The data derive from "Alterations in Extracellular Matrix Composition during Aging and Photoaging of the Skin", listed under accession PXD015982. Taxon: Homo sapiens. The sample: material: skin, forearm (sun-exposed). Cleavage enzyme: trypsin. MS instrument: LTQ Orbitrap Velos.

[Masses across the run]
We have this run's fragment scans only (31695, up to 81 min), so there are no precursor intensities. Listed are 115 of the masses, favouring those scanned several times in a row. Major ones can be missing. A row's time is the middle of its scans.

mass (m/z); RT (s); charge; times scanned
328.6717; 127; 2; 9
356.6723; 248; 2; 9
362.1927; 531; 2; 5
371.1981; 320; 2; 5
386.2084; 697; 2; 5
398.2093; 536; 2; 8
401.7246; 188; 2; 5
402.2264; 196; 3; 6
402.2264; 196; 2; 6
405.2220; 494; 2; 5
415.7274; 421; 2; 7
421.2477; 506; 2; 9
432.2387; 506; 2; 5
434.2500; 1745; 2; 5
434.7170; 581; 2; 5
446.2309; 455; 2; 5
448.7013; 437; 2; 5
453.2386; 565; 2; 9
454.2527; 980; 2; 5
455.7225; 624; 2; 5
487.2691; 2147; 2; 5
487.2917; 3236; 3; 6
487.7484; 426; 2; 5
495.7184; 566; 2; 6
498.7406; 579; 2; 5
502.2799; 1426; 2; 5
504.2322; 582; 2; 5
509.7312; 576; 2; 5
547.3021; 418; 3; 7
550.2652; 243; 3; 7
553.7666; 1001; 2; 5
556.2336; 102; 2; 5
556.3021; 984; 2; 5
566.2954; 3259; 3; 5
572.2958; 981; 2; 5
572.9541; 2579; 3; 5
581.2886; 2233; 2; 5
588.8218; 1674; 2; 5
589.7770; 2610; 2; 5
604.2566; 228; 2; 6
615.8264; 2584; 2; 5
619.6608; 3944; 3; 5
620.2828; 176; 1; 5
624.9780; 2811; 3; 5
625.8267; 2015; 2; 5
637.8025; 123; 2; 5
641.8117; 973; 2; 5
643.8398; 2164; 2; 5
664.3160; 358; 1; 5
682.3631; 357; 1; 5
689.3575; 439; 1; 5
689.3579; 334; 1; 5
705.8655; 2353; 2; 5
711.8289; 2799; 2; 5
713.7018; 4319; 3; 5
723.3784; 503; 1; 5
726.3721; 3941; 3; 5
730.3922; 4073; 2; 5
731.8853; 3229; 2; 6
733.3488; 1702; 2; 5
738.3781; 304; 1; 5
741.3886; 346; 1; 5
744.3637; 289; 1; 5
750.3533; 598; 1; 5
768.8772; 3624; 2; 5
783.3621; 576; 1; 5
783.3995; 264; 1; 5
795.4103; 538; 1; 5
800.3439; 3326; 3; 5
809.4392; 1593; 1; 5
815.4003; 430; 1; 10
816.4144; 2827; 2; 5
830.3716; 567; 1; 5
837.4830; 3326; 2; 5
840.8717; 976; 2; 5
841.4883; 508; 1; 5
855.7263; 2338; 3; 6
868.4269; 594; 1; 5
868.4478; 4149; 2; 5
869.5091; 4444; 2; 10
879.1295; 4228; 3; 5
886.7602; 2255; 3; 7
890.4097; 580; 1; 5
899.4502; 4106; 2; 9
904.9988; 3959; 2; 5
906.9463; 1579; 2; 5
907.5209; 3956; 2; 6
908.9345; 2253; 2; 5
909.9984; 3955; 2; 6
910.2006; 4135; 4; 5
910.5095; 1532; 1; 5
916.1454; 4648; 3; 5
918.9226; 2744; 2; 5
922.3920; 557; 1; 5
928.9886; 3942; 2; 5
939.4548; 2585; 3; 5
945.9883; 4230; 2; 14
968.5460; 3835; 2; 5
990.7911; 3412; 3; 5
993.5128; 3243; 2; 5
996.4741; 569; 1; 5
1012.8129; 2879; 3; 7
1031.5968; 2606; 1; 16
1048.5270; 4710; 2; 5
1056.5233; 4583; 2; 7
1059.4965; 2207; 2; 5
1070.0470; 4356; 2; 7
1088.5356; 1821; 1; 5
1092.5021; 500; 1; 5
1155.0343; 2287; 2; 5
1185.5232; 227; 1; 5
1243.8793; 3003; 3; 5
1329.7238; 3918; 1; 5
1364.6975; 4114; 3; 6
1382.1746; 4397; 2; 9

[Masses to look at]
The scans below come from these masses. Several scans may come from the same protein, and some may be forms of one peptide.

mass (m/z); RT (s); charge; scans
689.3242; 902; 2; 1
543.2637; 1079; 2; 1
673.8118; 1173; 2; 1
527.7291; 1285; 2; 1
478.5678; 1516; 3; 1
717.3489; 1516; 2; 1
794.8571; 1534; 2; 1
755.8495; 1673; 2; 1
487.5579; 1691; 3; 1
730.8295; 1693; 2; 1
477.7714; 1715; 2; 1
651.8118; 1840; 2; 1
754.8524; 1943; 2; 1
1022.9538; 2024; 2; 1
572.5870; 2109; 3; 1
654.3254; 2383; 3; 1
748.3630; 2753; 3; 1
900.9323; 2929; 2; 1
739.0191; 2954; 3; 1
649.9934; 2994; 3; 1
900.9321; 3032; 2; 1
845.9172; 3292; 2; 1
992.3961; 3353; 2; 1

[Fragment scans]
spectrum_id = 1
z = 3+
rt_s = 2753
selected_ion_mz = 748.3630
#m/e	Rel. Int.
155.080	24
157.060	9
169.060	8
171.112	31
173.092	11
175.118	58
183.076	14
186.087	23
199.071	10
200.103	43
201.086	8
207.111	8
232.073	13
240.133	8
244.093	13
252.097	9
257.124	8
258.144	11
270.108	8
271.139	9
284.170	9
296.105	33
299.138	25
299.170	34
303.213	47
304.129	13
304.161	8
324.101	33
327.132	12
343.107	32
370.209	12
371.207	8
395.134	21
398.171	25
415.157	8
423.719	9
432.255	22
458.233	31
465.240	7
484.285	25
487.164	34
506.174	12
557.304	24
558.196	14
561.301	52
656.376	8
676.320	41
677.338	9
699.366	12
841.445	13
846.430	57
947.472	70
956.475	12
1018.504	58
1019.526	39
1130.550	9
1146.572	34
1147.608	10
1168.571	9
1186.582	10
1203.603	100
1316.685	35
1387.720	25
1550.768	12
Assignment: VAQAC[+57.0215]YYALGQATGLDEEKR (prob. 99%)
From: Trichohyalin (TCHH, Q07283)
Peak annotations: y1 +R = 175.12 | y2 +K = 303.21 | y3 +E = 432.26 | y4 +E = 561.30 | y5 +D = 676.32 | y7 +GL = 846.43 | y7^2+ = 423.72 | y8 +T = 947.47 | y9 +A = 1018.50 | y10 +Q = 1146.57 | y11 +G = 1203.60 | y12 +L = 1316.69 | y13 +A = 1387.72 | y14 +Y = 1550.77 | b2 +VA = 171.11 | b3 +Q = 299.17 | b4 +A = 370.21 | y8-H2O^2+ = 465.24 | y11-NH3 = 1186.58 | internal AT-H2O = 155.08 | internal AT = 173.09 | internal GQ = 186.09 | internal AQ = 200.10 | internal AC[+57.0215] = 232.07 | internal EK-H2O = 240.13 | internal GQA = 257.12 | internal EK = 258.14 | internal AQA = 271.14 | internal C[+57.0215]Y-CO = 296.11 | internal YY-CO = 299.14 | internal C[+57.0215]Y = 324.10 | internal YY = 327.13 | internal YYA = 398.17 | internal C[+57.0215]YY = 487.16 | internal AC[+57.0215]YY = 558.20

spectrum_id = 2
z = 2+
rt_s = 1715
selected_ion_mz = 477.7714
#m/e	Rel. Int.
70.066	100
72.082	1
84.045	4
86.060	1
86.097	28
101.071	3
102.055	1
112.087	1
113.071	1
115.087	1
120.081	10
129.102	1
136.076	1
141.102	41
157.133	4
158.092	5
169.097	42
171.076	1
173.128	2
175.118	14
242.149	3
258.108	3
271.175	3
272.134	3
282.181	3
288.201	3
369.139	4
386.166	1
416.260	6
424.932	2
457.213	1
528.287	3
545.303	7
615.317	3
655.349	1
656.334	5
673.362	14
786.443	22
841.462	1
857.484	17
Assignment: PALQEQLR (prob. 99%)
From: Trichohyalin (TCHH, Q07283)
Peak annotations: y1 +R = 175.12 | y2 +L = 288.20 | y3 +Q = 416.26 | y4 +E = 545.30 | y5 +Q = 673.36 | y6 +L = 786.44 | y7 +A = 857.48 | b2 +PA = 169.10 | b3 +L = 282.18 | y1-NH3 = 158.09 | y2-NH3 = 271.18 | y5-H2O = 655.35 | y5-NH3 = 656.33 | a2 = 141.10 | internal LQ = 242.15 | internal QE = 258.11 | internal QEQ = 386.17 | imm. P = 70.07 | imm. E-H2O = 84.05 | imm. L/I = 86.10 | imm. Q = 101.07 | imm. E = 102.06 | imm. R-NH3 = 112.09

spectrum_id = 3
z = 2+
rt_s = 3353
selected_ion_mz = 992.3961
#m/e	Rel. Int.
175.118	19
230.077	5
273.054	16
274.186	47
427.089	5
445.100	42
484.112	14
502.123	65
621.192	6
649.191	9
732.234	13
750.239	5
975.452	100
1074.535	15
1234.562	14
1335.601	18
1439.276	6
Assignment: C[+39.9949]EDGGFTC[+57.0215]VPLC[+57.0215]SEDVR (prob. 75%)
From: CCN family member 5 (CCN5, O76076), if the peptide is right
Peak annotations: y1 +R = 175.12 | y2 +V = 274.19 | y8 = 975.45 | y9 +V = 1074.54 | y10 +C[+57.0215] = 1234.56 | y11 +T = 1335.60 | b2 +C[+39.9949]E = 273.05 | b4 +DG = 445.10 | b5 +G = 502.12 | b6 +F = 649.19 | b7 +T = 750.24 | b4-H2O = 427.09 | b5-H2O = 484.11 | b7-H2O = 732.23 | internal DGG = 230.08

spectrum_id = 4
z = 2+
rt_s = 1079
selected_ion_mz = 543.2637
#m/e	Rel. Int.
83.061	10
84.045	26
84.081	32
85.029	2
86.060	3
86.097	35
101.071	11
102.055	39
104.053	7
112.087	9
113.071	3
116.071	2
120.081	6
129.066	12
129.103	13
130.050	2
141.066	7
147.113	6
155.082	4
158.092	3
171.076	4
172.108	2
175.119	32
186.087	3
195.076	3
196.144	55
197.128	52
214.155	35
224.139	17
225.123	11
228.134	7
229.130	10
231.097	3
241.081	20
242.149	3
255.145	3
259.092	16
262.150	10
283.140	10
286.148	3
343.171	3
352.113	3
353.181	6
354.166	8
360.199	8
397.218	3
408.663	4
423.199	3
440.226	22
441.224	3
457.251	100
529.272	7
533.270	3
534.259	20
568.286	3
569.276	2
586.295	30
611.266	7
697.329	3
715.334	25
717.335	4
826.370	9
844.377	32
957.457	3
Assignment: QLEEEPGQR (prob. 99%)
From: Trichohyalin (TCHH, Q07283)
Peak annotations: y1 +R = 175.12 | y3 +GQ = 360.20 | y4 +P = 457.25 | y4^2+ = 229.13 | y5 +E = 586.30 | y6 +E = 715.33 | y7 +E = 844.38 | y8 +L = 957.46 | b2 +QL = 242.15 | y1-NH3 = 158.09 | y2-NH3 = 286.15 | y3-NH3 = 343.17 | y4-NH3 = 440.23 | y5-H2O = 568.29 | y6-H2O = 697.33 | y7-H2O = 826.37 | b2-H2O = 224.14 | b2-NH3 = 225.12 | b3-H2O = 353.18 | b3-NH3 = 354.17 | b5-H2O = 611.27 | a1 = 101.07 | a2 = 214.16 | precursor-H2O^2+ = 534.26 | internal PG = 155.08 | internal GQ = 186.09 | internal EE-CO = 231.10 | internal EE-H2O = 241.08 | internal EE = 259.09 | internal PGQ = 283.14 | imm. E-H2O = 84.05 | imm. L/I = 86.10 | imm. E = 102.06 | imm. R-NH3 = 112.09

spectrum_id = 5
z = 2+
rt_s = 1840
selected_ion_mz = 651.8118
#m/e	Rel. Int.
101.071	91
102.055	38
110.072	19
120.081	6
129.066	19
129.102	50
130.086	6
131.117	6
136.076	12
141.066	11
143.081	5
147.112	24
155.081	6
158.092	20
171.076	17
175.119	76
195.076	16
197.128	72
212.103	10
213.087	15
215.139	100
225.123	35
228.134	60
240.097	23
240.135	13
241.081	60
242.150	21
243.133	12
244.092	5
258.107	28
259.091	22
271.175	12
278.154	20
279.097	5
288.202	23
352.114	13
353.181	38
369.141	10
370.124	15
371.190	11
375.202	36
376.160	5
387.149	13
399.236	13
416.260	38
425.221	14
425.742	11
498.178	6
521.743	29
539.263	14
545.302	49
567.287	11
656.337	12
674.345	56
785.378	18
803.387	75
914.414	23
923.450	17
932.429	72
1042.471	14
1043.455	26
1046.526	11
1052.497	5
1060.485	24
Assignment: ELQEEEEQLR (prob. 99%)
From: Trichohyalin (TCHH, Q07283)
Peak annotations: y1 +R = 175.12 | y2 +L = 288.20 | y3 +Q = 416.26 | y4 +E = 545.30 | y5 +E = 674.35 | y6 +E = 803.39 | y7 +E = 932.43 | y8 +Q = 1060.49 | b2 +EL = 243.13 | b3 +Q = 371.19 | y1-NH3 = 158.09 | y2-NH3 = 271.18 | y3-NH3 = 399.24 | y5-H2O = 656.34 | y6-H2O = 785.38 | y7-H2O = 914.41 | y8-H2O = 1042.47 | y8-NH3 = 1043.46 | y8-H2O^2+ = 521.74 | b2-H2O = 225.12 | b3-H2O = 353.18 | a1 = 102.06 | a2 = 215.14 | internal QE-H2O = 240.10 | internal EE-H2O = 241.08 | internal LQ = 242.15 | internal QE = 258.11 | internal EE = 259.09 | internal QEE-H2O = 369.14 | internal QEE = 387.15 | imm. Q = 101.07

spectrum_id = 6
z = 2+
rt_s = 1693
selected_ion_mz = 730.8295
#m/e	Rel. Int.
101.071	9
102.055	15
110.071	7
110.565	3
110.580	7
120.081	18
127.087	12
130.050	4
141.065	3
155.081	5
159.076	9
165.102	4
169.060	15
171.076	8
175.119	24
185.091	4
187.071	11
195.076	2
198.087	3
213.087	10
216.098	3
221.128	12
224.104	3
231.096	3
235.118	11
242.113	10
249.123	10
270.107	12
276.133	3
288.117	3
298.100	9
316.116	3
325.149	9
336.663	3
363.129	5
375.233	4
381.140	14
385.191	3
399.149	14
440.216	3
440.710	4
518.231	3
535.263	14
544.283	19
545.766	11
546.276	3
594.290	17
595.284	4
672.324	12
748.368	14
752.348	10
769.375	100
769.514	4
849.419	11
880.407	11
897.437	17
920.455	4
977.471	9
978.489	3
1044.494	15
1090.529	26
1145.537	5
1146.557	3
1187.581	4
Assignment: EGETFQPHC[+57.0215]SIR (prob. 99%)
From: CCN family member 5 (CCN5, O76076)
Peak annotations: y1 +R = 175.12 | y3 +SI = 375.23 | y4 +C[+57.0215] = 535.26 | y5 +H = 672.32 | y6 +P = 769.38 | y6^2+ = 385.19 | y7 +Q = 897.44 | y8 +F = 1044.49 | y9 +T = 1145.54 | b2 +EG = 187.07 | b3 +E = 316.12 | y4-NH3 = 518.23 | y6-NH3 = 752.35 | y7-NH3 = 880.41 | y7-H2O^2+ = 440.22 | y7-NH3^2+ = 440.71 | b2-H2O = 169.06 | b3-H2O = 298.10 | b4-H2O = 399.15 | a1 = 102.06 | a2 = 159.08 | a3 = 288.12 | internal ET-H2O = 213.09 | internal TF-CO = 221.13 | internal ET = 231.10 | internal PH = 235.12 | internal TF = 249.12 | internal FQ = 276.13 | imm. Q = 101.07 | imm. H = 110.07 | imm. F = 120.08

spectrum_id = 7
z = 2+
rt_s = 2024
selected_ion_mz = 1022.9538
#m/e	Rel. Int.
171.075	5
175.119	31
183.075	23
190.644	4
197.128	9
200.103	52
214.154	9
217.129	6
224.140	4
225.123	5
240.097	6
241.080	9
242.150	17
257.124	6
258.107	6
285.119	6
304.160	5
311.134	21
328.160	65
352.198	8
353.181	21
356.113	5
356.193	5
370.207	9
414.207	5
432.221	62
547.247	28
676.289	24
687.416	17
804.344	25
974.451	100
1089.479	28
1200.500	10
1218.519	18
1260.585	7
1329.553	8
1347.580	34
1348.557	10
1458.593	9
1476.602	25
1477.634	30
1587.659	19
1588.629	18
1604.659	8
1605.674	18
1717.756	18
Assignment: AQQLQEEEDGLQEDQER (prob. 99%)
From: Trichohyalin (TCHH, Q07283)
Peak annotations: y1 +R = 175.12 | y2 +E = 304.16 | y3 +Q = 432.22 | y4 +D = 547.25 | y5 +E = 676.29 | y6 +Q = 804.34 | y8 +GL = 974.45 | y9 +D = 1089.48 | y10 +E = 1218.52 | y12 +EE = 1476.60 | y13 +Q = 1604.66 | y14 +L = 1717.76 | b2 +AQ = 200.10 | b3 +Q = 328.16 | y3-H2O = 414.21 | y10-H2O = 1200.50 | y11-H2O = 1329.55 | y12-H2O = 1458.59 | b2-NH3 = 183.08 | b3-NH3 = 311.13 | internal QL-CO = 214.15 | internal QE-H2O = 240.10 | internal QL = 242.15 | internal QQ = 257.12 | internal QE = 258.11 | internal QQL = 370.21

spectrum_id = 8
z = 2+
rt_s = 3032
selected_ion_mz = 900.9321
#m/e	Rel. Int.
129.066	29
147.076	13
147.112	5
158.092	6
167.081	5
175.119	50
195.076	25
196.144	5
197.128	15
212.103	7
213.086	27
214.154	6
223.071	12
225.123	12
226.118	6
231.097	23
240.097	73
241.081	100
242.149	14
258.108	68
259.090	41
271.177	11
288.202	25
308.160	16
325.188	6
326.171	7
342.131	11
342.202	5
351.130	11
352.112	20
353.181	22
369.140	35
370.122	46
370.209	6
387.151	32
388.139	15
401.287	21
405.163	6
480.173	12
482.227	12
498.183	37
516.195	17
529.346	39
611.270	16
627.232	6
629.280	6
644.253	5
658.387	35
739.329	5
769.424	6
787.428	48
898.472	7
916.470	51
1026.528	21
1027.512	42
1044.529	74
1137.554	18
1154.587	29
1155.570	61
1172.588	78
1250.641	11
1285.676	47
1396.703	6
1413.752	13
Assignment: EEEQLQQEEEQLLR (prob. 99%)
From: Trichohyalin (TCHH, Q07283)
Peak annotations: y1 +R = 175.12 | y2 +L = 288.20 | y3 +L = 401.29 | y4 +Q = 529.35 | y5 +E = 658.39 | y6 +E = 787.43 | y7 +E = 916.47 | y8 +Q = 1044.53 | y9 +Q = 1172.59 | y10 +L = 1285.68 | y11 +Q = 1413.75 | b2 +EE = 259.09 | b3 +E = 388.14 | b4 +Q = 516.20 | b5 +L = 629.28 | y1-NH3 = 158.09 | y2-NH3 = 271.18 | y6-H2O = 769.42 | y7-H2O = 898.47 | y8-H2O = 1026.53 | y8-NH3 = 1027.51 | y9-H2O = 1154.59 | y9-NH3 = 1155.57 | y11-NH3 = 1396.70 | b2-H2O = 241.08 | b3-H2O = 370.12 | b4-H2O = 498.18 | b5-H2O = 611.27 | b6-H2O = 739.33 | a2 = 231.10 | internal QL-CO = 214.15 | internal EQ-H2O = 240.10 | internal QL = 242.15 | internal EQ = 258.11 | internal EEQ-H2O = 369.14 | internal QLQ = 370.21 | internal EEQ = 387.15

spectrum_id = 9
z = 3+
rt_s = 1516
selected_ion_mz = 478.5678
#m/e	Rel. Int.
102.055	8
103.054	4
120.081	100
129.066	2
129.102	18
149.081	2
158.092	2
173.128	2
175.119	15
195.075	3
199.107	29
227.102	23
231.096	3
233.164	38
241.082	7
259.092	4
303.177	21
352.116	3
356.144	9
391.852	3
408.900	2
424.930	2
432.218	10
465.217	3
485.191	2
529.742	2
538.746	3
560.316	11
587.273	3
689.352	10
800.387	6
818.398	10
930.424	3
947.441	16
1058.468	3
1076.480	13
Assignment: FLPEEEEKEQR (prob. 99%)
From: Trichohyalin (TCHH, Q07283)
Peak annotations: y1 +R = 175.12 | y2 +Q = 303.18 | y3 +E = 432.22 | y4 +K = 560.32 | y5 +E = 689.35 | y6 +E = 818.40 | y7 +E = 947.44 | y8 +E = 1076.48 | y8^2+ = 538.75 | y9^2+ +P = 587.27 | y9^3+ = 391.85 | y1-NH3 = 158.09 | y6-H2O = 800.39 | y7-NH3 = 930.42 | y7-H2O^2+ = 465.22 | y8-H2O = 1058.47 | y8-H2O^2+ = 529.74 | a2 = 233.16 | internal PE-CO = 199.11 | internal PE = 227.10 | internal EE-CO = 231.10 | internal EE-H2O = 241.08 | internal EE = 259.09 | internal PEE = 356.14 | imm. E = 102.06 | imm. F = 120.08

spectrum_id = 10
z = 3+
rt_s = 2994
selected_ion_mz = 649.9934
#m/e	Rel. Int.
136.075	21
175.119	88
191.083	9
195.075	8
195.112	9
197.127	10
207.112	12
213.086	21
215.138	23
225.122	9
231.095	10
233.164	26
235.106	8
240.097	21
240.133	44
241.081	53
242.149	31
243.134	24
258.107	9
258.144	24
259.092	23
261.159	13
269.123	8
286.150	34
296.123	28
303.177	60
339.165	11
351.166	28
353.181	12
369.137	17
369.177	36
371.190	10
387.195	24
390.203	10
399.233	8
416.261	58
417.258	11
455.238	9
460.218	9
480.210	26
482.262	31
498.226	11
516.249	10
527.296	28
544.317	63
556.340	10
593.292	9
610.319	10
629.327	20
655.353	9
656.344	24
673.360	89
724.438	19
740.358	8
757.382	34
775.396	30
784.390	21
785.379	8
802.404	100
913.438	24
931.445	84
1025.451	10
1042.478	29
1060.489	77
Assignment: EKELQFLEEEEQLQR (prob. 99%)
From: Trichohyalin (TCHH, Q07283)
Peak annotations: y1 +R = 175.12 | y2 +Q = 303.18 | y3 +L = 416.26 | y4 +Q = 544.32 | y5 +E = 673.36 | y6 +E = 802.40 | y7 +E = 931.45 | y8 +E = 1060.49 | b2 +EK = 258.14 | b6 = 775.40 | y2-NH3 = 286.15 | y3-NH3 = 399.23 | y4-NH3 = 527.30 | y5-H2O = 655.35 | y6-H2O = 784.39 | y6-NH3 = 785.38 | y7-H2O = 913.44 | y8-H2O = 1042.48 | b2-H2O = 240.13 | b3-H2O = 369.18 | b4-H2O = 482.26 | b5-H2O = 610.32 | b6-H2O = 757.38 | internal EL-CO = 215.14 | internal EL-H2O = 225.12 | internal EE-CO = 231.10 | internal FL-CO = 233.16 | internal EQ-H2O = 240.10 | internal EE-H2O = 241.08 | internal LQ = 242.15 | internal EL = 243.13 | internal EQ = 258.11 | internal EE = 259.09 | internal FL = 261.16 | internal ELQ-H2O = 353.18 | internal ELQ = 371.19 | internal FLE = 390.20

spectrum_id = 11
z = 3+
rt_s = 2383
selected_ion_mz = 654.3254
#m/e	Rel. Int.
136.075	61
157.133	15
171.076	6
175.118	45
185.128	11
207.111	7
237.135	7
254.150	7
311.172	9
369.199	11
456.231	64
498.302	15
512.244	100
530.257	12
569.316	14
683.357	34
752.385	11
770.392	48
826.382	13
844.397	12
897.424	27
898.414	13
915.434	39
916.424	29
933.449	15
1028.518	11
Assignment: LASFNHSSALYSNLSGHR (prob. 99%)
From: Synemin (SYNM, O15061)
Peak annotations: y1 +R = 175.12 | y3 +GH = 369.20 | y4 +S = 456.23 | y5 +L = 569.32 | y6 +N = 683.36 | y7 +S = 770.39 | y8 +Y = 933.45 | b2 +LA = 185.13 | b8 = 844.40 | b9 +A = 915.43 | b10 +L = 1028.52 | y7-H2O = 752.39 | y8-NH3 = 916.42 | b3-H2O = 254.15 | b8-H2O = 826.38 | b9-H2O = 897.42 | b9-NH3 = 898.41 | a2 = 157.13 | imm. Y = 136.08

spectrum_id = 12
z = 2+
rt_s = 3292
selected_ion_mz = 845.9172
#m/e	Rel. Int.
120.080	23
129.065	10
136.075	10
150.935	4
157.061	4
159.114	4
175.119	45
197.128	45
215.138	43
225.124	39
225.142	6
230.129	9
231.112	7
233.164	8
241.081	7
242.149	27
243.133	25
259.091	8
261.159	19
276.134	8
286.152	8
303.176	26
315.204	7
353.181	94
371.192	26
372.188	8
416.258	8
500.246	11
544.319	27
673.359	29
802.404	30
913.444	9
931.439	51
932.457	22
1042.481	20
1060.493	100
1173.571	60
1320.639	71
Relative to scan 10, this peptide measures about 257.14 Da lighter. Shared peaks include that scan's y1, y2, y3, y4, y5, y6, y7 and y8.
Assignment: ELQFLEEEEQLQR (prob. 99%)
From: Trichohyalin (TCHH, Q07283)
Peak annotations: y1 +R = 175.12 | y2 +Q = 303.18 | y3 +L = 416.26 | y4 +Q = 544.32 | y5 +E = 673.36 | y6 +E = 802.40 | y7 +E = 931.44 | y8 +E = 1060.49 | y9 +L = 1173.57 | y10 +F = 1320.64 | b2 +EL = 243.13 | b3 +Q = 371.19 | y2-NH3 = 286.15 | y7-H2O = 913.44 | y8-H2O = 1042.48 | b2-H2O = 225.12 | b3-H2O = 353.18 | b4-H2O = 500.25 | a2 = 215.14 | internal FL-CO = 233.16 | internal EE-H2O = 241.08 | internal LQ = 242.15 | internal EE = 259.09 | internal FL = 261.16 | internal QF = 276.13 | imm. F = 120.08

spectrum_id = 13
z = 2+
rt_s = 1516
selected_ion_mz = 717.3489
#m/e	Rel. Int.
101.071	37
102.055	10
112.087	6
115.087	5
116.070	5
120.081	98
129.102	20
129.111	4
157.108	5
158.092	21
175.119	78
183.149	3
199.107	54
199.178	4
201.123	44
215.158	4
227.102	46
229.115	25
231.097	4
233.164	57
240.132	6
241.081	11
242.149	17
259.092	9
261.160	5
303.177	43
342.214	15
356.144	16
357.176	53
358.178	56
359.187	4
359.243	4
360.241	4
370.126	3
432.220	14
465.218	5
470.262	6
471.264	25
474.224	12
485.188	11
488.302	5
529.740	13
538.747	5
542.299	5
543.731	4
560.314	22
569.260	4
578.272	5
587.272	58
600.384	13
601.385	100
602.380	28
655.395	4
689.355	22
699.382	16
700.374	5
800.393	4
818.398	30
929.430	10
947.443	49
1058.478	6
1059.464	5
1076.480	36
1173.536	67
The same neutral mass as scan 9, in a different charge state and at about the same time. Recurring here: that scan's y3, y4, y5, y6, y7, y8, y8^2+ and y9^2+.
Assignment: FLPEEEEKEQR (prob. 99%)
From: Trichohyalin (TCHH, Q07283)
Peak annotations: y1 +R = 175.12 | y2 +Q = 303.18 | y3 +E = 432.22 | y4 +K = 560.31 | y5 +E = 689.36 | y6 +E = 818.40 | y7 +E = 947.44 | y7^2+ = 474.22 | y8 +E = 1076.48 | y8^2+ = 538.75 | y9 +P = 1173.54 | y9^2+ = 587.27 | b2 +FL = 261.16 | y1-H2O = 157.11 | y1-NH3 = 158.09 | y4-H2O = 542.30 | y6-H2O = 800.39 | y7-H2O = 929.43 | y7-H2O^2+ = 465.22 | y8-H2O = 1058.48 | y8-NH3 = 1059.46 | y8-H2O^2+ = 529.74 | y9-H2O^2+ = 578.27 | a2 = 233.16 | internal PE-CO = 199.11 | internal PE = 227.10 | internal EE-CO = 231.10 | internal EE-H2O = 241.08 | internal EE = 259.09 | internal PEE = 356.14 | internal PEEE = 485.19 | imm. Q = 101.07 | imm. E = 102.06 | imm. R-NH3 = 112.09 | imm. F = 120.08

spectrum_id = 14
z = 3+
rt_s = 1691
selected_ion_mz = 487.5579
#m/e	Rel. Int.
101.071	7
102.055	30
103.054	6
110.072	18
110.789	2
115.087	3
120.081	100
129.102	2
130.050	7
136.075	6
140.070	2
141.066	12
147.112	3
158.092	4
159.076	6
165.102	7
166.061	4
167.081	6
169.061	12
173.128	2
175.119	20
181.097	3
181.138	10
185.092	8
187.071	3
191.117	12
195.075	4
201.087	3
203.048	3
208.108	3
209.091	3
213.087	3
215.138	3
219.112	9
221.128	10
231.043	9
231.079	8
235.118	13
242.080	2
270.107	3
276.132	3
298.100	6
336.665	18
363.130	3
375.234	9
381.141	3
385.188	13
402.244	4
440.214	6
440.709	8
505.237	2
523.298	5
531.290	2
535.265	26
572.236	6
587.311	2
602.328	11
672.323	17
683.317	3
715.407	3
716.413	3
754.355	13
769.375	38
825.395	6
The same neutral mass as scan 6, at another charge and at about the same time. The peaks in common include scan 6's b2, y1, y3, y4, y5, y6 and y6^2+.
Assignment: EGETFQPHC[+57.0215]SIR (prob. 99%)
From: CCN family member 5 (CCN5, O76076)
Peak annotations: y1 +R = 175.12 | y3 +SI = 375.23 | y4 +C[+57.0215] = 535.27 | y5 +H = 672.32 | y5^2+ = 336.67 | y6 +P = 769.38 | y6^2+ = 385.19 | b2 +EG = 187.07 | y1-NH3 = 158.09 | y7-H2O^2+ = 440.21 | y7-NH3^2+ = 440.71 | b2-H2O = 169.06 | b3-H2O = 298.10 | a1 = 102.06 | a2 = 159.08 | internal PH = 235.12 | internal FQ = 276.13 | imm. Q = 101.07 | imm. H = 110.07 | imm. F = 120.08

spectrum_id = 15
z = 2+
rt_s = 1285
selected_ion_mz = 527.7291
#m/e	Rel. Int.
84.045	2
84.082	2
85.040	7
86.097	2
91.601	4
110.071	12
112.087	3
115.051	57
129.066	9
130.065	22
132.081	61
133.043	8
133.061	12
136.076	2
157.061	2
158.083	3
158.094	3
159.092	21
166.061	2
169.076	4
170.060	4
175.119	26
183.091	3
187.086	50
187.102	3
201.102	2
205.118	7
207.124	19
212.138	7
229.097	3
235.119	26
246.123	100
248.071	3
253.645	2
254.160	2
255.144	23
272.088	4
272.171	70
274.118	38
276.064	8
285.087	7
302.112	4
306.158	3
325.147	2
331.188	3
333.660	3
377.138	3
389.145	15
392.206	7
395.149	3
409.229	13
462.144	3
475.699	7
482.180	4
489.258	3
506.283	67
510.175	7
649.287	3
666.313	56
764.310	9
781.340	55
Assignment: SWDC[+57.0215]PHPR (prob. 99%)
From: CCN family member 5 (CCN5, O76076)
Peak annotations: y1 +R = 175.12 | y2 +P = 272.17 | y3 +H = 409.23 | y4 +P = 506.28 | y4^2+ = 253.65 | y5 +C[+57.0215] = 666.31 | y5^2+ = 333.66 | y6 +D = 781.34 | b2 +SW = 274.12 | b3 +D = 389.15 | y1-NH3 = 158.09 | y2-H2O = 254.16 | y2-NH3 = 255.14 | y3-NH3 = 392.21 | y4-NH3 = 489.26 | y5-NH3 = 649.29 | y5-NH3^2+ = 325.15 | y6-NH3 = 764.31 | y7-NH3^2+ = 475.70 | a2 = 246.12 | internal PH-CO = 207.12 | internal PH = 235.12 | internal DC[+57.0215]-CO = 248.07 | internal DC[+57.0215] = 276.06 | internal WD = 302.11 | internal C[+57.0215]PH = 395.15 | internal WDC[+57.0215] = 462.14 | internal DC[+57.0215]PH = 510.18 | imm. H = 110.07 | imm. R-NH3 = 112.09 | imm. C(cam) = 133.04 | imm. W = 159.09

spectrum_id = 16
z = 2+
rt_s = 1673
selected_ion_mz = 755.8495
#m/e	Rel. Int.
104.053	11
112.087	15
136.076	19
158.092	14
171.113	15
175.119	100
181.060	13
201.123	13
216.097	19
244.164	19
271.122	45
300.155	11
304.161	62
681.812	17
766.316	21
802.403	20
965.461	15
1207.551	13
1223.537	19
Assignment: MREEYGIQAEER (prob. 99%)
From: Synemin (SYNM, O15061)
Peak annotations: y1 +R = 175.12 | y2 +E = 304.16 | y7 = 802.40 | y8 +Y = 965.46 | b6 = 766.32 | y1-NH3 = 158.09 | y11-NH3^2+ = 681.81 | b2-NH3 = 271.12 | internal GI = 171.11 | imm. M = 104.05 | imm. R-NH3 = 112.09 | imm. Y = 136.08

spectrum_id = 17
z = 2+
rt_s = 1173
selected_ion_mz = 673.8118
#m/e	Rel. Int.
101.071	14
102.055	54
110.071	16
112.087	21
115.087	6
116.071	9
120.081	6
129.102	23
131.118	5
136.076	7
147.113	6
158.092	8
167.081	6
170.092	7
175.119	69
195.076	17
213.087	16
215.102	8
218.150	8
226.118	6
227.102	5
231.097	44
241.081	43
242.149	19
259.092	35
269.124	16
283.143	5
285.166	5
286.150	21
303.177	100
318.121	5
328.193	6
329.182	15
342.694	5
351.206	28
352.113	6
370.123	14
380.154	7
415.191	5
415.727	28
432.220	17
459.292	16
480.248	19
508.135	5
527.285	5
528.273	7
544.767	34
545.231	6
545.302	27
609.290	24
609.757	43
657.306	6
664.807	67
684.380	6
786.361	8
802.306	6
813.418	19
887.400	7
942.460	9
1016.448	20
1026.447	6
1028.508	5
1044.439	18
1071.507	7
Assignment: EEEEERLEQR (prob. 99%)
From: Trichohyalin (TCHH, Q07283)
Peak annotations: y1 +R = 175.12 | y2 +Q = 303.18 | y3 +E = 432.22 | y4 +L = 545.30 | y5^2+ +R = 351.21 | y6^2+ +E = 415.73 | y7^2+ +E = 480.25 | y8^2+ +E = 544.77 | y9^2+ +E = 609.29 | b2 +EE = 259.09 | b8 = 1044.44 | y1-NH3 = 158.09 | y2-H2O = 285.17 | y2-NH3 = 286.15 | y3-NH3 = 415.19 | y4-NH3 = 528.27 | y5-NH3 = 684.38 | y5-NH3^2+ = 342.69 | y6-NH3 = 813.42 | y7-NH3 = 942.46 | y8-NH3 = 1071.51 | b2-H2O = 241.08 | b3-H2O = 370.12 | a1 = 102.06 | a2 = 231.10 | a8 = 1016.45 | precursor-H2O^2+ = 664.81 | imm. Q = 101.07 | imm. R-NH3 = 112.09

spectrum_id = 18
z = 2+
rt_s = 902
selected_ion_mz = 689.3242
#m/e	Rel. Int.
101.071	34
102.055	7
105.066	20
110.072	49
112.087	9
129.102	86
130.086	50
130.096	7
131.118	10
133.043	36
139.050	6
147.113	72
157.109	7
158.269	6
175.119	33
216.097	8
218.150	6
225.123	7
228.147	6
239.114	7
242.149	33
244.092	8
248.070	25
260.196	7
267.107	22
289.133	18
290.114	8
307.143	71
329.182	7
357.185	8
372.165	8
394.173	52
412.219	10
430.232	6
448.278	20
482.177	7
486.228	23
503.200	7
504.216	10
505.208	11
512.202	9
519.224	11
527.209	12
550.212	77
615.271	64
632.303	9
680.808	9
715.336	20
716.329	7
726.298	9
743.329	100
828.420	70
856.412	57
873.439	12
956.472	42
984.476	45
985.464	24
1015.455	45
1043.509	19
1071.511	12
Assignment: RAEEEQLQSC[+57.0215]K (prob. 99%)
From: Trichohyalin (TCHH, Q07283)
Peak annotations: y1 +K = 147.11 | y2 +C[+57.0215] = 307.14 | y3 +S = 394.17 | b2 +RA = 228.15 | b3 +E = 357.19 | b4 +E = 486.23 | b5 +E = 615.27 | b6 +Q = 743.33 | b6^2+ = 372.17 | b7 +L = 856.41 | b8 +Q = 984.48 | b9 +S = 1071.51 | y1-H2O = 129.10 | y1-NH3 = 130.09 | y2-H2O = 289.13 | y2-NH3 = 290.11 | y4-H2O = 504.22 | y4-NH3 = 505.21 | b6-NH3 = 726.30 | a6 = 715.34 | a7 = 828.42 | a8 = 956.47 | a9 = 1043.51 | precursor-NH3^2+ = 680.81 | internal QS = 216.10 | internal QL = 242.15 | internal SC[+57.0215] = 248.07 | internal LQS = 329.18 | imm. Q = 101.07 | imm. E = 102.06 | imm. R-NH3 = 112.09 | imm. C(cam) = 133.04

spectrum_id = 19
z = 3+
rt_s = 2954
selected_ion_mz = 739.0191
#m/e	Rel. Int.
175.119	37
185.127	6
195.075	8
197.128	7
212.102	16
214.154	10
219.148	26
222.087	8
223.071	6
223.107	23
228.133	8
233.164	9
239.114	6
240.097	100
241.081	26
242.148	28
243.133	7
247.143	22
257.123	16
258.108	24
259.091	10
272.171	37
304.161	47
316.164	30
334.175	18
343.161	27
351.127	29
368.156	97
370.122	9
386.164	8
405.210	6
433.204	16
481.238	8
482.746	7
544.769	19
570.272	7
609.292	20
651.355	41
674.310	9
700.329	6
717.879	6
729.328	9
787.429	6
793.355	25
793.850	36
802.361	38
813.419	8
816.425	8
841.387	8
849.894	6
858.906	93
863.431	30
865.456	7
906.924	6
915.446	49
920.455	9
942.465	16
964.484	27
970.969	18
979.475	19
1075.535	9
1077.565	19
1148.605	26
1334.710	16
Assignment: EQQLLQEEEEELQREER (prob. 99%)
From: Trichohyalin (TCHH, Q07283)
Peak annotations: y1 +R = 175.12 | y2 +E = 304.16 | y3 +E = 433.20 | y8^2+ = 544.77 | y9^2+ +E = 609.29 | y12^2+ +QEE = 802.36 | y13^2+ +L = 858.91 | y14^2+ +L = 915.45 | y15^2+ +Q = 979.48 | b2 +EQ = 258.11 | b3 +Q = 386.16 | y6-NH3 = 813.42 | y7-NH3 = 942.47 | y11-H2O^2+ = 729.33 | y12-H2O^2+ = 793.36 | y12-NH3^2+ = 793.85 | y13-H2O^2+ = 849.89 | y15-NH3^2+ = 970.97 | b2-H2O = 240.10 | b2-NH3 = 241.08 | b3-H2O = 368.16 | b4-H2O = 481.24 | internal QL-CO = 214.15 | internal QL = 242.15 | internal EL = 243.13 | internal QQ = 257.12 | internal EE = 259.09

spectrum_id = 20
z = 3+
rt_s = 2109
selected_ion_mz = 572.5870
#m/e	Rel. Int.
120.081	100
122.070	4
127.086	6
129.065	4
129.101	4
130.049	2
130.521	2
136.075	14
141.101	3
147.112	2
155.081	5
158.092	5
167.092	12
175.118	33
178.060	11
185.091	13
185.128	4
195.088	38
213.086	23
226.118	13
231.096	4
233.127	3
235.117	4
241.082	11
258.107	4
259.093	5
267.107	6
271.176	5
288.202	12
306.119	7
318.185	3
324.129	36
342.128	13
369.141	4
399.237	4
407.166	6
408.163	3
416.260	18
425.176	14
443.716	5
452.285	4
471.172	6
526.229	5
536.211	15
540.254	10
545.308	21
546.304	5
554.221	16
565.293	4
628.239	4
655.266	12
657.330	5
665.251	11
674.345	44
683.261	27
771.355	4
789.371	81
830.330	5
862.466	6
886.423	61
Assignment: GHETEEFPDEEQLR (prob. 99%)
From: Trichohyalin (TCHH, Q07283)
Peak annotations: y1 +R = 175.12 | y2 +L = 288.20 | y3 +Q = 416.26 | y4 +E = 545.31 | y5 +E = 674.35 | y6 +D = 789.37 | y7 +P = 886.42 | y7^2+ = 443.72 | b2 +GH = 195.09 | b3 +E = 324.13 | b4 +T = 425.18 | b5 +E = 554.22 | b6 +E = 683.26 | b7 +F = 830.33 | y1-NH3 = 158.09 | y2-NH3 = 271.18 | y3-NH3 = 399.24 | y6-H2O = 771.36 | b3-H2O = 306.12 | b4-H2O = 407.17 | b5-H2O = 536.21 | b6-H2O = 665.25 | a2 = 167.09 | a6 = 655.27 | internal PD-CO = 185.09 | internal PD = 213.09 | internal ET = 231.10 | internal EE-H2O = 241.08 | internal EQ = 258.11 | internal EE = 259.09 | internal HE = 267.11 | internal PDE = 342.13 | internal PDEE = 471.17 | imm. F = 120.08

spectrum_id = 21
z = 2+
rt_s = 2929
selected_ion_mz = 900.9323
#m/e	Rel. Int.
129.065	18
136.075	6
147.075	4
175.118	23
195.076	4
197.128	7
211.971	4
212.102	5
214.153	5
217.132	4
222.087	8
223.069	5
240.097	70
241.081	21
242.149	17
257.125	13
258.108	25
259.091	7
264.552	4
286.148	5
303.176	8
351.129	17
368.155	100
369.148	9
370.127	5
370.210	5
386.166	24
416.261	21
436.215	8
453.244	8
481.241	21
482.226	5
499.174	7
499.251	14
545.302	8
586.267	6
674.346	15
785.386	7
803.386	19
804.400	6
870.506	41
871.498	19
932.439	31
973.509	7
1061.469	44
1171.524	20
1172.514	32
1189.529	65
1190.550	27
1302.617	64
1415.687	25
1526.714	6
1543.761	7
Compared with scan 19, this peptide measures about 414.19 Da lighter. Recurring here: scan 19's b2, b3 and y1.
Assignment: EQQLLQEEEEELQR (prob. 99%)
From: Trichohyalin (TCHH, Q07283)
Peak annotations: y1 +R = 175.12 | y2 +Q = 303.18 | y3 +L = 416.26 | y4 +E = 545.30 | y5 +E = 674.35 | y6 +E = 803.39 | y7 +E = 932.44 | y8 +E = 1061.47 | y9 +Q = 1189.53 | y10 +L = 1302.62 | y11 +L = 1415.69 | y12 +Q = 1543.76 | b2 +EQ = 258.11 | b3 +Q = 386.17 | b4 +L = 499.25 | y2-NH3 = 286.15 | y6-H2O = 785.39 | y9-H2O = 1171.52 | y9-NH3 = 1172.51 | y9-H2O^2+ = 586.27 | y12-NH3 = 1526.71 | b2-H2O = 240.10 | b2-NH3 = 241.08 | b3-H2O = 368.16 | b4-H2O = 481.24 | b4-NH3 = 482.23 | internal QL-CO = 214.15 | internal QL = 242.15 | internal QQ = 257.13 | internal EE = 259.09 | internal QQL = 370.21

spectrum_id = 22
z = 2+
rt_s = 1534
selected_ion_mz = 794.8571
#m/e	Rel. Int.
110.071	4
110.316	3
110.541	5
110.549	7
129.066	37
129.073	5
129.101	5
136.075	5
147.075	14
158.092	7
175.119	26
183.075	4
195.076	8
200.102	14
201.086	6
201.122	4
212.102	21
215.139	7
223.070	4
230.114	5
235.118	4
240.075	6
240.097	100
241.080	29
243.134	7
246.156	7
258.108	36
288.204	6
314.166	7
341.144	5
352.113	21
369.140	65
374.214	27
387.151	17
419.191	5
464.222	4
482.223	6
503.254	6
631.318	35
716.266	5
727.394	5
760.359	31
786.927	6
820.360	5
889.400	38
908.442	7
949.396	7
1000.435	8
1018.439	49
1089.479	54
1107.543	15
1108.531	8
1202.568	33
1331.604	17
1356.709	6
Assignment: EQELAEEEQEQAR (prob. 99%)
From: Trichohyalin (TCHH, Q07283)
Peak annotations: y1 +R = 175.12 | y2 +A = 246.16 | y3 +Q = 374.21 | y4 +E = 503.25 | y5 +Q = 631.32 | y6 +E = 760.36 | y7 +E = 889.40 | y8 +E = 1018.44 | y9 +A = 1089.48 | y10 +L = 1202.57 | y11 +E = 1331.60 | b2 +EQ = 258.11 | b3 +E = 387.15 | y1-NH3 = 158.09 | y8-H2O = 1000.44 | b2-H2O = 240.10 | b2-NH3 = 241.08 | b3-H2O = 369.14 | b4-H2O = 482.22 | a2 = 230.11 | internal AE-H2O = 183.08 | internal QA = 200.10 | internal AE = 201.09 | internal EL-CO = 215.14 | internal EL = 243.13

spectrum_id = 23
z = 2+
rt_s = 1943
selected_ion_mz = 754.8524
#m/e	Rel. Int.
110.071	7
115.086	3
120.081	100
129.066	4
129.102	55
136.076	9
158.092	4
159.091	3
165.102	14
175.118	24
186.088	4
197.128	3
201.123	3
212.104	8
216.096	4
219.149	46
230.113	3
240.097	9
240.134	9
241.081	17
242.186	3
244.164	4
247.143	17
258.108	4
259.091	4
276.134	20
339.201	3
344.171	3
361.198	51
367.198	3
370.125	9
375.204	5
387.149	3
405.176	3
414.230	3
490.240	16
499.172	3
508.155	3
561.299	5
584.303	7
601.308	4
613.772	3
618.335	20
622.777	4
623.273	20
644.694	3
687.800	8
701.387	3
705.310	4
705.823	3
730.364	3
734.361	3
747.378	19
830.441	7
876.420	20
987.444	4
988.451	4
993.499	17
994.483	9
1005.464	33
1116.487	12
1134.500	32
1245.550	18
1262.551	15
Assignment: VFQEEEEKEWR (prob. 99%)
From: Trichohyalin (TCHH, Q07283)
Peak annotations: y1 +R = 175.12 | y2 +W = 361.20 | y3 +E = 490.24 | y4 +K = 618.34 | y5 +E = 747.38 | y6 +E = 876.42 | y7 +E = 1005.46 | y8 +E = 1134.50 | y9 +Q = 1262.55 | y10^2+ +F = 705.31 | b2 +VF = 247.14 | b3 +Q = 375.20 | y1-NH3 = 158.09 | y2-NH3 = 344.17 | y4-NH3 = 601.31 | y7-H2O = 987.44 | y8-H2O = 1116.49 | y9-NH3 = 1245.55 | y9-H2O^2+ = 622.78 | y9-NH3^2+ = 623.27 | a2 = 219.15 | internal QE-CO = 230.11 | internal QE-H2O = 240.10 | internal EE-H2O = 241.08 | internal QE = 258.11 | internal EE = 259.09 | internal FQ = 276.13 | internal QEE = 387.15 | internal FQE = 405.18 | imm. F = 120.08 | imm. W = 159.09 | y7-H2O M+1 = 988.45

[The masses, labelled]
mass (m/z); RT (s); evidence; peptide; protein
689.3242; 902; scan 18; RAEEEQLQSC[+57.0215]K; TCHH
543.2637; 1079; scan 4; QLEEEPGQR; TCHH
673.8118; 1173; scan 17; EEEEERLEQR; TCHH
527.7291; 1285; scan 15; SWDC[+57.0215]PHPR; CCN5
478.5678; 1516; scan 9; FLPEEEEKEQR; TCHH
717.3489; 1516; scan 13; FLPEEEEKEQR; TCHH
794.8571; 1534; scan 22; EQELAEEEQEQAR; TCHH
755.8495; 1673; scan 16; MREEYGIQAEER; SYNM
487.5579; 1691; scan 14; EGETFQPHC[+57.0215]SIR; CCN5
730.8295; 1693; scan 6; EGETFQPHC[+57.0215]SIR; CCN5
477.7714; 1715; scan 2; PALQEQLR; TCHH
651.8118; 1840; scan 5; ELQEEEEQLR; TCHH
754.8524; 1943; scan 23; VFQEEEEKEWR; TCHH
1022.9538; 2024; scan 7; AQQLQEEEDGLQEDQER; TCHH
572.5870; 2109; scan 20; GHETEEFPDEEQLR; TCHH
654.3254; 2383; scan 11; LASFNHSSALYSNLSGHR; SYNM
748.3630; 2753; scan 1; VAQAC[+57.0215]YYALGQATGLDEEKR; TCHH
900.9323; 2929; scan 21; EQQLLQEEEEELQR; TCHH
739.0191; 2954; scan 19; EQQLLQEEEEELQREER; TCHH
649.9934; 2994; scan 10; EKELQFLEEEEQLQR; TCHH
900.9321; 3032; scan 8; EEEQLQQEEEQLLR; TCHH
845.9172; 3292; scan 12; ELQFLEEEEQLQR; TCHH
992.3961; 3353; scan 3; C[+39.9949]EDGGFTC[+57.0215]VPLC[+57.0215]SEDVR (uncertain); CCN5, if the peptide is right

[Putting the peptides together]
- Scans 1, 2, 4, 5, 7, 8, 9, 10, 12, 13, 17, 18, 19, 20, 21, 22 and 23: 16 peptides of Trichohyalin (TCHH, Q07283). These scans cover residues 81-100, 128-136, 187-211, 237-247, 270-279, 662-671, 682-694, 810-820, 828-842, 846-862, 893-900, 902-918 and 932-945 of its 1943 residues.
- Scans 6, 14 and 15: 2 peptides of CCN family member 5 (CCN5, O76076). These scans cover residues 109-120 and 142-149 of its 250 residues. Scan 3 may belong here too.
- Scans 11 and 16: 2 peptides of Synemin (SYNM, O15061). These scans cover residues 258-269 and 365-382 of its 1565 residues.